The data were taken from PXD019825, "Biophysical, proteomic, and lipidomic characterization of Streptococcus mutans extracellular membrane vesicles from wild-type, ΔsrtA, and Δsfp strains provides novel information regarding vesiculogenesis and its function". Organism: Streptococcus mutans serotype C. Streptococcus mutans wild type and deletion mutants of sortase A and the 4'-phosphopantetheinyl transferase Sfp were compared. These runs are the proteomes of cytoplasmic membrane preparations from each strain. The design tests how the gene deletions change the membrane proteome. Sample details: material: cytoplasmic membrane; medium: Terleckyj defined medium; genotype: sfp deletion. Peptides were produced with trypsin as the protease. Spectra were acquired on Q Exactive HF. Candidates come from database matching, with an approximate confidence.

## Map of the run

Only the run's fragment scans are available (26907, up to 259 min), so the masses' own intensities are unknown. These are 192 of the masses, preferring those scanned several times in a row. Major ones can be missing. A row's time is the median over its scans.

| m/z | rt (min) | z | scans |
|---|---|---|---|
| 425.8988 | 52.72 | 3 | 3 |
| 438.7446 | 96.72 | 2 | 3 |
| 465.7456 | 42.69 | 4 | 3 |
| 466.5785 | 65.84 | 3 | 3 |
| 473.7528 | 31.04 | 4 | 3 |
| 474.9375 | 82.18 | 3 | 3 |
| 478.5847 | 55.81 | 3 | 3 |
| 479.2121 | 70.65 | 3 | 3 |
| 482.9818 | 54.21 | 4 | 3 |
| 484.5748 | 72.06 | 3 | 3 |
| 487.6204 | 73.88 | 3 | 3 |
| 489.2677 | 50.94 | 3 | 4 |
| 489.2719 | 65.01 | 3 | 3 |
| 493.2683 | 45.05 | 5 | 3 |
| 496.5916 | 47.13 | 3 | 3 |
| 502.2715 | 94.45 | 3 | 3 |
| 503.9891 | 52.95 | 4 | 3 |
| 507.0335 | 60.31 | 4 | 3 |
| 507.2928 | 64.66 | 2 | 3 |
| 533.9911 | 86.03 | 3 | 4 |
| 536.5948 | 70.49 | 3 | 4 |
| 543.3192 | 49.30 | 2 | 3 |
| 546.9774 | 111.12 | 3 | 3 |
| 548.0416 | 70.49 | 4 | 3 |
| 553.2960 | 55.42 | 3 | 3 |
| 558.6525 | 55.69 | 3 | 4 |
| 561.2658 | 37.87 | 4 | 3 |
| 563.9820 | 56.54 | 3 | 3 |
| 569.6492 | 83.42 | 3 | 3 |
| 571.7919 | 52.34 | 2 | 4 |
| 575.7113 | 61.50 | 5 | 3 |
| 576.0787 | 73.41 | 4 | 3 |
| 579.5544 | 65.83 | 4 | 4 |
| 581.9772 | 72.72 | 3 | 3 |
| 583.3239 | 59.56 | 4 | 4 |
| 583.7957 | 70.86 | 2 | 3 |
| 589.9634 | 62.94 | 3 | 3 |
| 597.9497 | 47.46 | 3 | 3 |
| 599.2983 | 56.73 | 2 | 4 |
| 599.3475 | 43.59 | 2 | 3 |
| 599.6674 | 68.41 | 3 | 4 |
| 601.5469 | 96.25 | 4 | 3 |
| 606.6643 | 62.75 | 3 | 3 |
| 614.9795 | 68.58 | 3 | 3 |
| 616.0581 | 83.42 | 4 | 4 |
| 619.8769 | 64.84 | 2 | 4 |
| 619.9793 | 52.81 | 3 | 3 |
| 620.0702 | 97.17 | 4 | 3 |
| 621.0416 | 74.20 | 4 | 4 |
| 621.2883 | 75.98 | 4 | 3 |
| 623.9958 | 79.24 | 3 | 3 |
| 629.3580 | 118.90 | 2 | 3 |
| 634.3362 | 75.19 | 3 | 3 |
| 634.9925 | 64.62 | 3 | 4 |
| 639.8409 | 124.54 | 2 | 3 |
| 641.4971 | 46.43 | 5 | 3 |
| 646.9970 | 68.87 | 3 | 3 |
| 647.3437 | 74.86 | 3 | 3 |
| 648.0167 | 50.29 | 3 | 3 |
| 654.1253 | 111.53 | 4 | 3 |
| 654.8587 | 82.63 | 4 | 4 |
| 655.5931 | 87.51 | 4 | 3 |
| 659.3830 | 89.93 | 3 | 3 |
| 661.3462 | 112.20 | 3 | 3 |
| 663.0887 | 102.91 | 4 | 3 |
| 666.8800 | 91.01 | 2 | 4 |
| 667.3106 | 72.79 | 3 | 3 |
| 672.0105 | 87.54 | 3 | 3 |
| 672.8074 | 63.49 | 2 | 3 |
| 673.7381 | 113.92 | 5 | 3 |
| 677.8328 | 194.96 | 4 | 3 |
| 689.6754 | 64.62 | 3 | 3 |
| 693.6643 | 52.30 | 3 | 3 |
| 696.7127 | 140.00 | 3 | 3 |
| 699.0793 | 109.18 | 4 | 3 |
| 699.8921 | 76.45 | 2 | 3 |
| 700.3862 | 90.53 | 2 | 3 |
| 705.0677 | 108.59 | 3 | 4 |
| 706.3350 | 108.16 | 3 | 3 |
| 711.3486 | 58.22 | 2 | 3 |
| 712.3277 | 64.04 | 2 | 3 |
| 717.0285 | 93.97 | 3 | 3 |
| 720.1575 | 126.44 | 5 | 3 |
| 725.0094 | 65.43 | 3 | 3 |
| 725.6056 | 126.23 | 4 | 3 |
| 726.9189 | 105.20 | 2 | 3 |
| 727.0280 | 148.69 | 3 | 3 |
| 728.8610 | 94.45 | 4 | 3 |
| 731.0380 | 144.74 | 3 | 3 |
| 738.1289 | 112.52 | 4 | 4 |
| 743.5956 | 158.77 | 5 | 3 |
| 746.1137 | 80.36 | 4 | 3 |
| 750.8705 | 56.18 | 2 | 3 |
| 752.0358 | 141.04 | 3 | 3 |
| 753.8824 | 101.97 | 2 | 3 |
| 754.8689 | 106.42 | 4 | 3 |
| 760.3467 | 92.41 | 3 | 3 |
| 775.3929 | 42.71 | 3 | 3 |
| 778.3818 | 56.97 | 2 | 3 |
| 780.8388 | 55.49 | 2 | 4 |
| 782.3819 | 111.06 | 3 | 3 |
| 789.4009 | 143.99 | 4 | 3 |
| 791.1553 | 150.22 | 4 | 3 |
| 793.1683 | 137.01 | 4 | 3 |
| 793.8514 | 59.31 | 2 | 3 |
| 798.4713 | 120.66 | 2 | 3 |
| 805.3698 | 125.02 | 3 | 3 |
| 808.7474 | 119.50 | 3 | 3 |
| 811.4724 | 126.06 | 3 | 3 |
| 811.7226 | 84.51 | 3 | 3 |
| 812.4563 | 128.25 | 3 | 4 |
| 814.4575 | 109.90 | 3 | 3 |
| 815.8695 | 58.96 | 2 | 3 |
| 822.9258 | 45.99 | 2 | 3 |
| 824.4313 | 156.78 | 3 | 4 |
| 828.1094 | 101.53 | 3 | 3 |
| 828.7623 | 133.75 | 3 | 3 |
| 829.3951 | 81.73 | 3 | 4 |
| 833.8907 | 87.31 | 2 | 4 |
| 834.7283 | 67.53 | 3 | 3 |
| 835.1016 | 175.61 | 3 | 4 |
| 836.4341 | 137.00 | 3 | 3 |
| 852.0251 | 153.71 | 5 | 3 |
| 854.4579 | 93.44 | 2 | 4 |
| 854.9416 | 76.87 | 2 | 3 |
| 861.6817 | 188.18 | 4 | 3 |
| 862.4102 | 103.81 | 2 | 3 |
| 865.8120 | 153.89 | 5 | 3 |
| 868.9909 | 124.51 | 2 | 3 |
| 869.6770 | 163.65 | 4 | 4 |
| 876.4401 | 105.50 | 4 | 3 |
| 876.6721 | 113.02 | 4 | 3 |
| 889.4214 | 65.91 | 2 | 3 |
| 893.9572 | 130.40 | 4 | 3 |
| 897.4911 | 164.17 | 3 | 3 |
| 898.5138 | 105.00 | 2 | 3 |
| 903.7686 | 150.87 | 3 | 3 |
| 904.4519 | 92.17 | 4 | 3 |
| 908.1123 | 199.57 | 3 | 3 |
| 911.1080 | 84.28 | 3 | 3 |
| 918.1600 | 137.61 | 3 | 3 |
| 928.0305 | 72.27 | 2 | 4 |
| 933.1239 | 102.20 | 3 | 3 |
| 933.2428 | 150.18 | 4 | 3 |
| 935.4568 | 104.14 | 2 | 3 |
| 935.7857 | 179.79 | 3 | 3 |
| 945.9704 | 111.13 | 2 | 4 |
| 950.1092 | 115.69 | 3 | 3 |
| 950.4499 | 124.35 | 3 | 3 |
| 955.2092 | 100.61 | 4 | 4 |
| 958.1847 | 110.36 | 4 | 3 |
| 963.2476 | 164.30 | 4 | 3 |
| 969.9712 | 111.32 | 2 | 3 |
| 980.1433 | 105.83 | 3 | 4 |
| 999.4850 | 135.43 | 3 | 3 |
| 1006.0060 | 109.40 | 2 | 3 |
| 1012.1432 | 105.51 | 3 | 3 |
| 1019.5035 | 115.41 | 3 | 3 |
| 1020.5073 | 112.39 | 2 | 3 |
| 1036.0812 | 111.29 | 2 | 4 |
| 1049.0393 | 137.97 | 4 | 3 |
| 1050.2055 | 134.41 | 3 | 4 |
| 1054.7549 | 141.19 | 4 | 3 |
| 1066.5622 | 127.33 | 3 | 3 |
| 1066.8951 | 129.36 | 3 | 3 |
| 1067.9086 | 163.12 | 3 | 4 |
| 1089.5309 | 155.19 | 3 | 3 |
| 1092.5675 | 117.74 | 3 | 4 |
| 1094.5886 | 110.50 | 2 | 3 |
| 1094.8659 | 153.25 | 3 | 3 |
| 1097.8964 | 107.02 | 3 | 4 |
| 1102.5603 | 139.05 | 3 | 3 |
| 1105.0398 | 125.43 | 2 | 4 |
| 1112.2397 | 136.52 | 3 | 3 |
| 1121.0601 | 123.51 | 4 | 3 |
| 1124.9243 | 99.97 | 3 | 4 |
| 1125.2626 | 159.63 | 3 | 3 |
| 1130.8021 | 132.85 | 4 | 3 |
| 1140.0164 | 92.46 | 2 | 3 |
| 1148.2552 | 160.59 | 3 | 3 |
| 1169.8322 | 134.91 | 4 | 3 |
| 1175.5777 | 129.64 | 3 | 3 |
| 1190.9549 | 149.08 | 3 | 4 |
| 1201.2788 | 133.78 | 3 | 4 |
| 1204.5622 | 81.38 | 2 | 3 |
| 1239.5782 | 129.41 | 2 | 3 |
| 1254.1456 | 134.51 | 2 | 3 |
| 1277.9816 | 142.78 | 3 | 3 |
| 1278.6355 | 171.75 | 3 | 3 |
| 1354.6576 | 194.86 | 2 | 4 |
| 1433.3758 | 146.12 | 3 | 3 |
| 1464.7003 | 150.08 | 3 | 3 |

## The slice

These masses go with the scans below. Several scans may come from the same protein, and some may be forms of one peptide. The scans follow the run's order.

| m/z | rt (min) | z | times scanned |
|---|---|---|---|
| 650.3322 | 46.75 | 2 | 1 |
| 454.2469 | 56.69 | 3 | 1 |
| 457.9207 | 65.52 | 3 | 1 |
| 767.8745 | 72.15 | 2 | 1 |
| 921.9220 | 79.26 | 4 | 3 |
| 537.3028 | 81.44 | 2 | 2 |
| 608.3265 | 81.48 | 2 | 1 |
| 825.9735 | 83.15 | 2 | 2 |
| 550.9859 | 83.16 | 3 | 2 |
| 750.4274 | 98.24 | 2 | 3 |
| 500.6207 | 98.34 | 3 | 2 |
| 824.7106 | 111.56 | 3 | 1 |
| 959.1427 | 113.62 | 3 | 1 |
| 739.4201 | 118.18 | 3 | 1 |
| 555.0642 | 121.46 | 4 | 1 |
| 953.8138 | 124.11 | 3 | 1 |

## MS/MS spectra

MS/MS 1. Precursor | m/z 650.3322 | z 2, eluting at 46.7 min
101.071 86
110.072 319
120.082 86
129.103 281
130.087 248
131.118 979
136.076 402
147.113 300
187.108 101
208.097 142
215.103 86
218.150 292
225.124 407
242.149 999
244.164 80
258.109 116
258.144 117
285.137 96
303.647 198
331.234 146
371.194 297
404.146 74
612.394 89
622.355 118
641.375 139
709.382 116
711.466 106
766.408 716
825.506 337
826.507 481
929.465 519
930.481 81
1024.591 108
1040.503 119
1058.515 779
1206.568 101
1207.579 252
Peaks accounted for:
y1	147.113
y2	218.150
y3	331.234
y6	622.355
y7	709.382
y8	766.408
y9	929.465
y10	1058.515
b2	242.149
b3	371.194
y1-H2O	129.103
y1-NH3	130.087
y10-H2O	1040.503
b2-NH3	225.124
internal QE	258.109
imm(Q)	101.071
imm(F)	120.082
imm(Y)	136.076
Interpretation: LQEYGSGSFIAK - 99%

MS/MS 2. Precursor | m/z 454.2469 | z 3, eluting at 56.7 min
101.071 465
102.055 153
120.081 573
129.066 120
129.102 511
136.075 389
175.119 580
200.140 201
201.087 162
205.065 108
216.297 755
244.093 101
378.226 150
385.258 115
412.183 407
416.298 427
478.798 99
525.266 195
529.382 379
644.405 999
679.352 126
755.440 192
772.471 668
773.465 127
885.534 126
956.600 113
Peaks accounted for:
y1	175.119
y3	416.298
y4	529.382
y5	644.405
y6	772.471
y8 2+	478.798
b2	205.065
y3-NH3 2+	200.140
y6-NH3	755.440
y6-NH3 2+	378.226
b5-CH4SO	412.183
b6-CH4SO	525.266
internal GA	129.066
internal AE	201.087
internal QD	244.093
imm(Q)	101.071
imm(E)	102.055
Interpretation: M(ox)GAEAIQDLLKR - 99%

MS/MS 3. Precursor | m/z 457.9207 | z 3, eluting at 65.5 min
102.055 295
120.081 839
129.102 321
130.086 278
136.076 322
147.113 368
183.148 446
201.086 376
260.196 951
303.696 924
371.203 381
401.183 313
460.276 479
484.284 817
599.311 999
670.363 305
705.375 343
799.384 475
Peaks accounted for:
y1	147.113
y2	260.196
y4	460.276
b3	371.203
b4	484.284
b5	599.311
b7	799.384
y1-H2O	129.102
y1-NH3	130.086
b2-NH3 2+	120.081
internal AE	201.086
imm(E)	102.055
Interpretation: RVDLDAEIAELK - 99%

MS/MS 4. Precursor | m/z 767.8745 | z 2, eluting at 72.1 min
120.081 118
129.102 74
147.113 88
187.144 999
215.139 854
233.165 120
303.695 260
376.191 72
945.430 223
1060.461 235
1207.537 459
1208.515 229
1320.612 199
Peaks accounted for:
y1	147.113
y7	945.430
y8	1060.461
y9	1207.537
y10	1320.612
b2	215.139
y1-H2O	129.102
a2	187.144
imm(F)	120.081
Interpretation: TLIFDYQQEYSK - 90%

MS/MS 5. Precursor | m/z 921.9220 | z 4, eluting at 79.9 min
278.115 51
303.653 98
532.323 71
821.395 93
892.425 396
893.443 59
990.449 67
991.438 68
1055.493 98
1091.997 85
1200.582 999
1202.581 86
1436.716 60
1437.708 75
Peaks accounted for:
y9	990.449
y11	1200.582
y13	1436.716
y20 2+	1091.997
b5	532.323
b7	821.395
b8	892.425
b9	1055.493
internal YN	278.115
y13 13C	1437.708
Interpretation: LHPLAC(cam)EAYNADFDGDQM(ox)AIHVPLSEEAQAEAR - 90%

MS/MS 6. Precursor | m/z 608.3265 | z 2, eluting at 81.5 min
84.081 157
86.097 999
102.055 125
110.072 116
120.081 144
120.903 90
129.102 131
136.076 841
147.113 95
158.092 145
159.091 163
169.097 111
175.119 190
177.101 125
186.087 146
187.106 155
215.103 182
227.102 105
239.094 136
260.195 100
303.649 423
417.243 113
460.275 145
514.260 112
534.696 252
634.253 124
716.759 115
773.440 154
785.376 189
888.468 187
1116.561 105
Relative to scan 3, this peptide measures about 156.10 Da lighter. The peaks in common include that scan's y1, y2 and y4. Shifted by that mass: scan 3's b3 to 215.103 (b2 here).
Peaks accounted for:
y1	147.113
y2	260.195
y4	460.275
y7	773.440
y8	888.468
y10	1116.561
b2	215.103
b5	514.260
y1-H2O	129.102
a2	187.106
imm(K-NH3)	84.081
imm(L/I)	86.097
imm(E)	102.055
Interpretation: VDLDAEIAELK - 99%

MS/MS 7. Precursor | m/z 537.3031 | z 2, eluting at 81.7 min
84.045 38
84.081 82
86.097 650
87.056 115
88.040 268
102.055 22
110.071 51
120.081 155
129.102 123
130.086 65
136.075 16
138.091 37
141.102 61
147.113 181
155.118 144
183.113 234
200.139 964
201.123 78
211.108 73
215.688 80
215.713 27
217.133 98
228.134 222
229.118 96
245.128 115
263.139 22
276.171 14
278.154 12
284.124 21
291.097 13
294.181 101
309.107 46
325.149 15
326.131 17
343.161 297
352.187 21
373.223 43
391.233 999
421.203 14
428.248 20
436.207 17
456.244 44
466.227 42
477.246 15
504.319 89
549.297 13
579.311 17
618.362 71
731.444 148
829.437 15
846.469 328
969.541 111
Peaks accounted for:
y1	147.113
y2	294.181
y3	391.233
y4	504.319
y5	618.362
y6	731.444
y7	846.469
b2	228.134
b3	343.161
b4	456.244
y1-H2O	129.102
y1-NH3	130.086
y2-H2O	276.171
y3-H2O	373.223
y7-NH3	829.437
b2-NH3	211.108
b3-H2O	325.149
b3-NH3	326.131
a1	87.056
a2	200.139
a4	428.248
internal LD-CO	201.123
internal PF-CO	217.133
internal LD	229.118
internal PF	245.128
imm(K-NH3)	84.081
imm(L/I)	86.097
imm(D)	88.040
imm(F)	120.081
Interpretation: NLDLNIPFK - 99%

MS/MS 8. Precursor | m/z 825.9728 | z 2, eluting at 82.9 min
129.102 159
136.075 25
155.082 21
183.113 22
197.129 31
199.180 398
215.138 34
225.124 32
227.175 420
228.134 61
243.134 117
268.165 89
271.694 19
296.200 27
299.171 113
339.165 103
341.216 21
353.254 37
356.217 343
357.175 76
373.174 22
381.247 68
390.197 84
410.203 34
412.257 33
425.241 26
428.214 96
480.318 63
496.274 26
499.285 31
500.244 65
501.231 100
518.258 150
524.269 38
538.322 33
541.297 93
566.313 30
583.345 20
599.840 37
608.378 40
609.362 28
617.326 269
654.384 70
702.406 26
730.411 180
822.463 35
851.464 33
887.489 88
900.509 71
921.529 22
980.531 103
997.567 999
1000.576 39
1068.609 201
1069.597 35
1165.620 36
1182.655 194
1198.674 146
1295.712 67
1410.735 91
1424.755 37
Peaks accounted for:
y3	390.197
y4	518.258
y5	617.326
y6	730.411
y8	900.509
y9	997.567
y9 2+	499.285
y10	1068.609
y11	1182.655
y12	1295.712
y13	1424.755
b2	227.175
b3	356.217
b5	583.345
b6	654.384
b9	921.529
y1-H2O	129.102
y3-NH3	373.174
y4-H2O	500.244
y4-NH3	501.231
y9-NH3	980.531
y11-NH3	1165.620
b5-NH3	566.313
a2	199.180
internal PG	155.082
internal LE-CO	215.138
internal LE-H2O	225.124
internal LN	228.134
internal LE	243.134
internal PGI	268.165
internal LNA	299.171
internal ELN-H2O	339.165
internal IVQ	341.216
internal ELN	357.175
internal PGII	381.247
internal ELNA	428.214
internal PGIIV	480.318
internal PGIIVQ	608.378
Interpretation: LLELNAPGIIVQNEK - 99%

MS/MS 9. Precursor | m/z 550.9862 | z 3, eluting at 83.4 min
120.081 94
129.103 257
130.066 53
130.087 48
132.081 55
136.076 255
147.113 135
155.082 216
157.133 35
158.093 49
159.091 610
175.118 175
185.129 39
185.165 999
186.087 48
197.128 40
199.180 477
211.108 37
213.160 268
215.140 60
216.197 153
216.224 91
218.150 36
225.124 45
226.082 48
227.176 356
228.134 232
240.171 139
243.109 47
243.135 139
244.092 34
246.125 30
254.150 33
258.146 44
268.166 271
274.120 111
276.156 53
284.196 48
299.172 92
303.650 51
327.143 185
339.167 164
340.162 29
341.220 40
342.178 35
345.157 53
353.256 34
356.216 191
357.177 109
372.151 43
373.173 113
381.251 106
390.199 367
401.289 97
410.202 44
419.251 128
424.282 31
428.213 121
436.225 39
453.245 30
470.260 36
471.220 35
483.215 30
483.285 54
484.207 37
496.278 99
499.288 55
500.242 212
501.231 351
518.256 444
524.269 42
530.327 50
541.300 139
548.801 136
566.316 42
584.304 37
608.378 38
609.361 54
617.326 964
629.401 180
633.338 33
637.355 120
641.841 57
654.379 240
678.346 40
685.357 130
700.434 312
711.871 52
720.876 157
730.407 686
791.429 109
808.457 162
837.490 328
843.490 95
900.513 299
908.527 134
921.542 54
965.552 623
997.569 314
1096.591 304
Same neutral mass as scan 8, at another charge. The peaks in common include that scan's b9, y3, y4, y5, y6, y8, y9 and y9 2+.
Peaks accounted for:
y1	147.113
y2	276.156
y3	390.199
y4	518.256
y5	617.326
y6	730.407
y7	843.490
y8	900.513
y9	997.569
y9 2+	499.288
b2	227.176
b3	356.216
b6	654.379
b8	808.457
b9	921.542
y1-H2O	129.103
y1-NH3	130.087
y2-H2O	258.146
y2-NH3 2+	130.066
y3-NH3	373.173
y4-H2O	500.242
y4-NH3	501.231
b5-NH3	566.316
b6-NH3	637.355
b8-NH3	791.429
a2	199.180
internal PGI	268.166
internal LNA	299.172
internal ELN-H2O	339.167
internal NAPG	340.162
internal IVQ	341.220
internal VQN	342.178
internal ELN	357.177
internal QNE	372.151
internal PGII	381.251
internal ELNA	428.213
internal LELN	470.260
internal VQNE	471.220
internal PGIIVQ	608.378
Interpretation: LLELNAPGIIVQNEK - 99%
Further peaks fit a co-eluting peptide: VIASWMGAHAVELLR [z=3] - y1 175.118, b2 213.160, b3 284.196, y3 401.289, y4 530.327, y5 629.401, y6 700.434, y7 837.490, y8 908.527, y9 965.552, y10 1096.591

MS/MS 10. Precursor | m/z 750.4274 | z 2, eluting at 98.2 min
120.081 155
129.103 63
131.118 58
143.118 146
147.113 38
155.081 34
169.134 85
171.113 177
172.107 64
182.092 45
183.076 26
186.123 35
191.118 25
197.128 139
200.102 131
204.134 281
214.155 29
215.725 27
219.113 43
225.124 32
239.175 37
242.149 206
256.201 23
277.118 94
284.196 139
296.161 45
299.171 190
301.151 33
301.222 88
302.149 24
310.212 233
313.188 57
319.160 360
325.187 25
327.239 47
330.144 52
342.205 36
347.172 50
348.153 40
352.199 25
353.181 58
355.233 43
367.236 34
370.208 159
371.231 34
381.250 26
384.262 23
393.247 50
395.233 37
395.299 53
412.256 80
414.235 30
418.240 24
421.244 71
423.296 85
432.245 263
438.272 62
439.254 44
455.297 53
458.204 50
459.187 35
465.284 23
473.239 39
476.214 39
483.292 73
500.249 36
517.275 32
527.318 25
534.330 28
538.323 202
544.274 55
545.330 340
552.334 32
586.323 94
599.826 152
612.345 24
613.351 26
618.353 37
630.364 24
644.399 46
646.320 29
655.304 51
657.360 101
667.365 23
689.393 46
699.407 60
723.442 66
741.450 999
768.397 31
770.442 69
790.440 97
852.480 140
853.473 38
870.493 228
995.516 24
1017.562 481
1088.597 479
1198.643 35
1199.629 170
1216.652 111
Peaks accounted for:
y1	147.113
y2	204.134
y3	319.160
y4	432.245
y5	545.330
y6	644.399
y7	741.450
y7 2+	371.231
y8	870.493
y9	1017.562
y10	1088.597
y11	1216.652
b2	171.113
b3	284.196
b4	412.256
b5	483.292
b6	630.364
y1-H2O	129.103
y2-H2O	186.123
y3-H2O	301.151
y4-H2O	414.235
y5-H2O	527.318
y7-H2O	723.442
y8-H2O	852.480
y8-NH3	853.473
y11-H2O	1198.643
y11-NH3	1199.629
y11-H2O 2+	599.826
b4-NH3	395.233
b5-H2O	465.284
b6-H2O	612.345
a2	143.118
a3	256.201
a4	384.262
a5	455.297
internal PV-CO	169.134
internal QA-CO	172.107
internal AF-CO	191.118
internal PV	197.128
internal QA	200.102
internal IQ-CO	214.155
internal AF	219.113
internal IQ	242.149
internal FE	277.118
internal GIQ	299.171
internal PVL	310.212
internal IQA	313.188
internal AFE-H2O	330.144
internal LID	342.205
internal QAF	347.172
internal AFE	348.153
internal GIQA	370.208
internal PVLI	423.296
internal EPVL	439.254
internal FEPV	473.239
internal QAFE	476.214
internal PVLID	538.323
imm(F)	120.081
Interpretation: LGIQAFEPVLIDGK - 99%

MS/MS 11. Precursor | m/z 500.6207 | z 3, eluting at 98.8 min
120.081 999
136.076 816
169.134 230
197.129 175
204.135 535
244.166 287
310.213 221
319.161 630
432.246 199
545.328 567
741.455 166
Same neutral mass as scan 10, at another charge. The peaks in common include scan 10's y2, y3, y4, y5 and y7.
Peaks accounted for:
y2	204.135
y3	319.161
y4	432.246
y5	545.328
y7	741.455
internal PV-CO	169.134
internal PV	197.129
internal PVL	310.213
imm(F)	120.081
Interpretation: LGIQAFEPVLIDGK - 90%

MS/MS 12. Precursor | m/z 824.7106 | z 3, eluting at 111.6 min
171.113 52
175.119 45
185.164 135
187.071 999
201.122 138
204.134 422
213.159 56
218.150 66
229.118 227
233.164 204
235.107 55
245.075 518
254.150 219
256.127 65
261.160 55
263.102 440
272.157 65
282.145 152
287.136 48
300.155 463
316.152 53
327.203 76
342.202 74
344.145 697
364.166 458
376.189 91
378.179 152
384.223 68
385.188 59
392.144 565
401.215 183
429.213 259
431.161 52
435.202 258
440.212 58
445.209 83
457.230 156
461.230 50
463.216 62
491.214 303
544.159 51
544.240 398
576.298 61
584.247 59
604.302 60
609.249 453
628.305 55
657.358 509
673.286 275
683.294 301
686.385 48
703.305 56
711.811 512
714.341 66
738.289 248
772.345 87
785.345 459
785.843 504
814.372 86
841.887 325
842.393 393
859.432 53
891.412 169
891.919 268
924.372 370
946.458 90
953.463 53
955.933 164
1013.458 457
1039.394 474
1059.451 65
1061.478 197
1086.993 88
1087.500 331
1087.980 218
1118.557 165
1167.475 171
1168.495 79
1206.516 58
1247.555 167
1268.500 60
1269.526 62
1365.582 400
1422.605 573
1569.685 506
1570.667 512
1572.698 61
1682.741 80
Peaks accounted for:
y2	204.134
y3	364.166
y4	435.202
y5	609.249
y6	738.289
y7	924.372
y8	1039.394
y9	1167.475
y9 2+	584.247
y11	1365.582
y11 2+	683.294
y12	1422.605
y12 2+	711.811
y13	1569.685
y13 2+	785.345
y14	1682.741
y14 2+	841.887
y15 2+	891.412
y16 2+	955.933
y17 2+	1013.458
y18 2+	1086.993
b2	187.071
b3	300.155
y12-NH3 2+	703.305
b3-H2O	282.145
b4-H2O	429.213
b5-H2O	544.240
b6-H2O	673.286
b7-H2O	772.345
a3	272.157
internal GL	171.113
internal VI-CO	185.164
internal EV-CO	201.122
internal VI	213.159
internal EV	229.118
internal LF-CO	233.164
internal FD-CO	235.107
internal DE	245.075
internal GPT	256.127
internal LF	261.160
internal FD	263.102
internal PTK	327.203
internal EVI	342.202
internal DEV	344.145
internal LFD	376.189
internal GPTK	384.223
internal FDE	392.144
internal DEVI	457.230
internal FDEV	491.214
internal PTKDW	628.305
y13 2+ 13C	785.843
y14 2+ 13C	842.393
y15 2+ 13C	891.919
Interpretation: EGLFDEVIFGPTKDWEC(pam)AC(cam)GK - 90%

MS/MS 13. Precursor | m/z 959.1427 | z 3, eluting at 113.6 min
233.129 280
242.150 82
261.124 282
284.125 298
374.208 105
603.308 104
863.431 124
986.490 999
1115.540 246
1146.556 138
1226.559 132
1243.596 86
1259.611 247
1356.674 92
Peaks accounted for:
y9	986.490
y10	1115.540
y11	1243.596
b5	603.308
b7	863.431
b10	1146.556
b11	1259.611
b12	1356.674
y11-NH3	1226.559
internal LQ	242.150
internal IM(ox)	261.124
internal PAD	284.125
internal LPY	374.208
Interpretation: ILFNDIM(ox)PADLPYLQEPNNANLTDK - 90%

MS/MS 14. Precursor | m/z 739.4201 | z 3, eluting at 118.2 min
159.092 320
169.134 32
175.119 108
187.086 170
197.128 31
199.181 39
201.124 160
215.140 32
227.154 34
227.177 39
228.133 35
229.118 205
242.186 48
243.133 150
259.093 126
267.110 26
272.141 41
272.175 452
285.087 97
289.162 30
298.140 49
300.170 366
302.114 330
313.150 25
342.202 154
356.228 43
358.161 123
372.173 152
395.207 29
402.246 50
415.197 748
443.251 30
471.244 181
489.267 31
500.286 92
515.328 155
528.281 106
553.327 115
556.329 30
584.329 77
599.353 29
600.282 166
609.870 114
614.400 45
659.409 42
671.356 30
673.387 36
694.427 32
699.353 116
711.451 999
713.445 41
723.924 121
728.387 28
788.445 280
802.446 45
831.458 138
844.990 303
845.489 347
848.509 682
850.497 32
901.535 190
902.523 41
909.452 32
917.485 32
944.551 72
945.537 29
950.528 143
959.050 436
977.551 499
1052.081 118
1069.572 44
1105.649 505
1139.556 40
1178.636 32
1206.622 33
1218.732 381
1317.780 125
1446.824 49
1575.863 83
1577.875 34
Peaks accounted for:
y1	175.119
y2	289.162
y3	402.246
y4	515.328
y5	614.400
y6	711.451
y6 2+	356.228
y7	848.509
y8	977.551
y9	1105.649
y9 2+	553.327
y10	1218.732
y10 2+	609.870
y11 2+	659.409
y12 2+	723.924
y13 2+	788.445
y14 2+	844.990
y15 2+	901.535
y16 2+	959.050
y17 2+	1052.081
b2	300.170
b3	415.197
b4	528.281
y6-NH3	694.427
y16-NH3 2+	950.528
a2	272.175
a4	500.286
internal PV-CO	169.134
internal PV	197.128
internal IL-CO	199.181
internal DI-CO	201.124
internal LE-CO	215.140
internal IL	227.177
internal LN	228.133
internal DI	229.118
internal IK	242.186
internal LE	243.133
internal EE	259.093
internal EH	267.110
internal WD	302.114
internal DIL	342.202
internal EEV	358.161
internal LEE	372.173
internal DILE	471.244
imm(W)	159.092
y14 2+ 13C	845.489
Interpretation: IWDILEEVIKEHPVLLNR - 99%

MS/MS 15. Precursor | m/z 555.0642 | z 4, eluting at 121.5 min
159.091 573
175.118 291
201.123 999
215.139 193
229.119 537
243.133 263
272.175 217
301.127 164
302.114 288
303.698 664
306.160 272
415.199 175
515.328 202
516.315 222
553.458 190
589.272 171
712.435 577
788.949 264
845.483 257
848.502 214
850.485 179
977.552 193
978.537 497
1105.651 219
Relative to scan 14, this peptide measures about 0.99 Da heavier. The peaks in common include scan 14's b3 and y1. Shifted by that mass, divided by the ion's charge: scan 14's y4 to 516.315, y6 to 712.435, y8 to 978.537, y14 2+ to 845.483.
Peaks accounted for:
y1	175.118
y4	516.315
y6	712.435
y8	978.537
y14 2+	845.483
b3	415.199
a2	272.175
imm(W)	159.091
Interpretation: IWDILEEVIKEHPVLLN(deam)R - 85%

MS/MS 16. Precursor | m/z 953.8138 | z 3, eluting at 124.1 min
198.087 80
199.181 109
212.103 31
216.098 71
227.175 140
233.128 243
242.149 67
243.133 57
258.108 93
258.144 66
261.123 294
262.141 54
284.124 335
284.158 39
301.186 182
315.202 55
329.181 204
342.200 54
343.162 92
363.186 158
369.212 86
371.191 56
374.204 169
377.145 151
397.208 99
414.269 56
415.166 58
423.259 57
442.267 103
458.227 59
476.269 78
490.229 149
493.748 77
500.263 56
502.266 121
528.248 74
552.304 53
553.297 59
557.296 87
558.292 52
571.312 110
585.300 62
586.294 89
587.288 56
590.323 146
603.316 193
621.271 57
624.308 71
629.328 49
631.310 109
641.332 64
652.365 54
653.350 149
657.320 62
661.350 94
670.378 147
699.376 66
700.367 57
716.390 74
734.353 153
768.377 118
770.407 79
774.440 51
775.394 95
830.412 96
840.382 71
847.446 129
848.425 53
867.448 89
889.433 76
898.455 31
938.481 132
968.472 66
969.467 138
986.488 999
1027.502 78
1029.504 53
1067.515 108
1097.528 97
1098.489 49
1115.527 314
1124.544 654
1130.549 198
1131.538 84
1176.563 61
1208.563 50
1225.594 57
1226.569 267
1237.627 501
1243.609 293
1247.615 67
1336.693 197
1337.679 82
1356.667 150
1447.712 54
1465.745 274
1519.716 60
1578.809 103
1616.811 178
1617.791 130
Against scan 13, the neutral mass is about 15.99 Da lighter. Recurring here: that scan's b5, y9, y10 and y11. Moved by the same mass: that scan's b7 to 847.446, b10 to 1130.549.
Peaks accounted for:
y2	262.141
y3	363.186
y4	476.269
y5	590.323
y6	661.350
y7	775.394
y8	889.433
y9	986.488
y9 2+	493.748
y10	1115.527
y11	1243.609
y12	1356.667
y13	1519.716
b2	227.175
b5	603.316
b6	716.390
b7	847.446
b10	1130.549
b14	1616.811
y9-H2O	968.472
y9-NH3	969.467
y10-H2O	1097.528
y10-NH3	1098.489
y11-H2O	1225.594
y11-NH3	1226.569
b5-H2O	585.300
b5-NH3	586.294
b6-NH3	699.376
b7-NH3	830.412
a2	199.181
internal PAD	284.124
internal NLT	329.181
internal NDI	343.162
internal LQE	371.191
internal LPY	374.204
internal FND	377.145
internal PADL	397.208
internal MPAD	415.166
internal LFND	490.229
internal PYLQ	502.266
internal PNNANL	624.308
internal PYLQE	631.310
internal PADLPY	657.320
Interpretation: ILFNDIMPADLPYLQEPNNANLTDK - 99%

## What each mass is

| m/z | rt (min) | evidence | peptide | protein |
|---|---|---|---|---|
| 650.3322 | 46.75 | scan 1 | LQEYGSGSFIAK | rpoC |
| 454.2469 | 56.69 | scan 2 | M(ox)GAEAIQDLLKR | rpoC |
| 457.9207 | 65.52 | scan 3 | RVDLDAEIAELK | rpoC |
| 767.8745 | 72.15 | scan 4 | TLIFDYQQEYSK | Peptidase (Q8DRR5) |
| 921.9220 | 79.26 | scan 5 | LHPLAC(cam)EAYNADFDGDQM(ox)AIHVPLSEEAQAEAR | rpoC |
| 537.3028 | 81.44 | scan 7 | NLDLNIPFK | rpoC |
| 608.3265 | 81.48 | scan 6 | VDLDAEIAELK | rpoC |
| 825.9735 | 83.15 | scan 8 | LLELNAPGIIVQNEK | rpoC |
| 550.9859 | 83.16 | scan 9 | LLELNAPGIIVQNEK | rpoC |
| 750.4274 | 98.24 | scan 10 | LGIQAFEPVLIDGK | rpoC |
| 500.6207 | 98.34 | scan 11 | LGIQAFEPVLIDGK | rpoC |
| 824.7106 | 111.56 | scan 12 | EGLFDEVIFGPTKDWEC(pam)AC(cam)GK | rpoC |
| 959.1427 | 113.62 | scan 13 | ILFNDIM(ox)PADLPYLQEPNNANLTDK | rpoC |
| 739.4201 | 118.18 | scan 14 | IWDILEEVIKEHPVLLNR | rpoC |
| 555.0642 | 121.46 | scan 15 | IWDILEEVIKEHPVLLN(deam)R | rpoC |
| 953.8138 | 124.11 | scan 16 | ILFNDIMPADLPYLQEPNNANLTDK | rpoC |

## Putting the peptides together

- Scans 1, 2, 3, 5, 6, 7, 8, 9, 10, 11, 12, 13, 14, 15 and 16: 11 peptides of DNA-directed RNA polymerase subunit beta' (rpoC, Q8DS47). These scans cover residues 44-64, 159-193, 272-286, 398-415, 422-435, 439-471, 566-590 and 609-617 of its 1209 residues.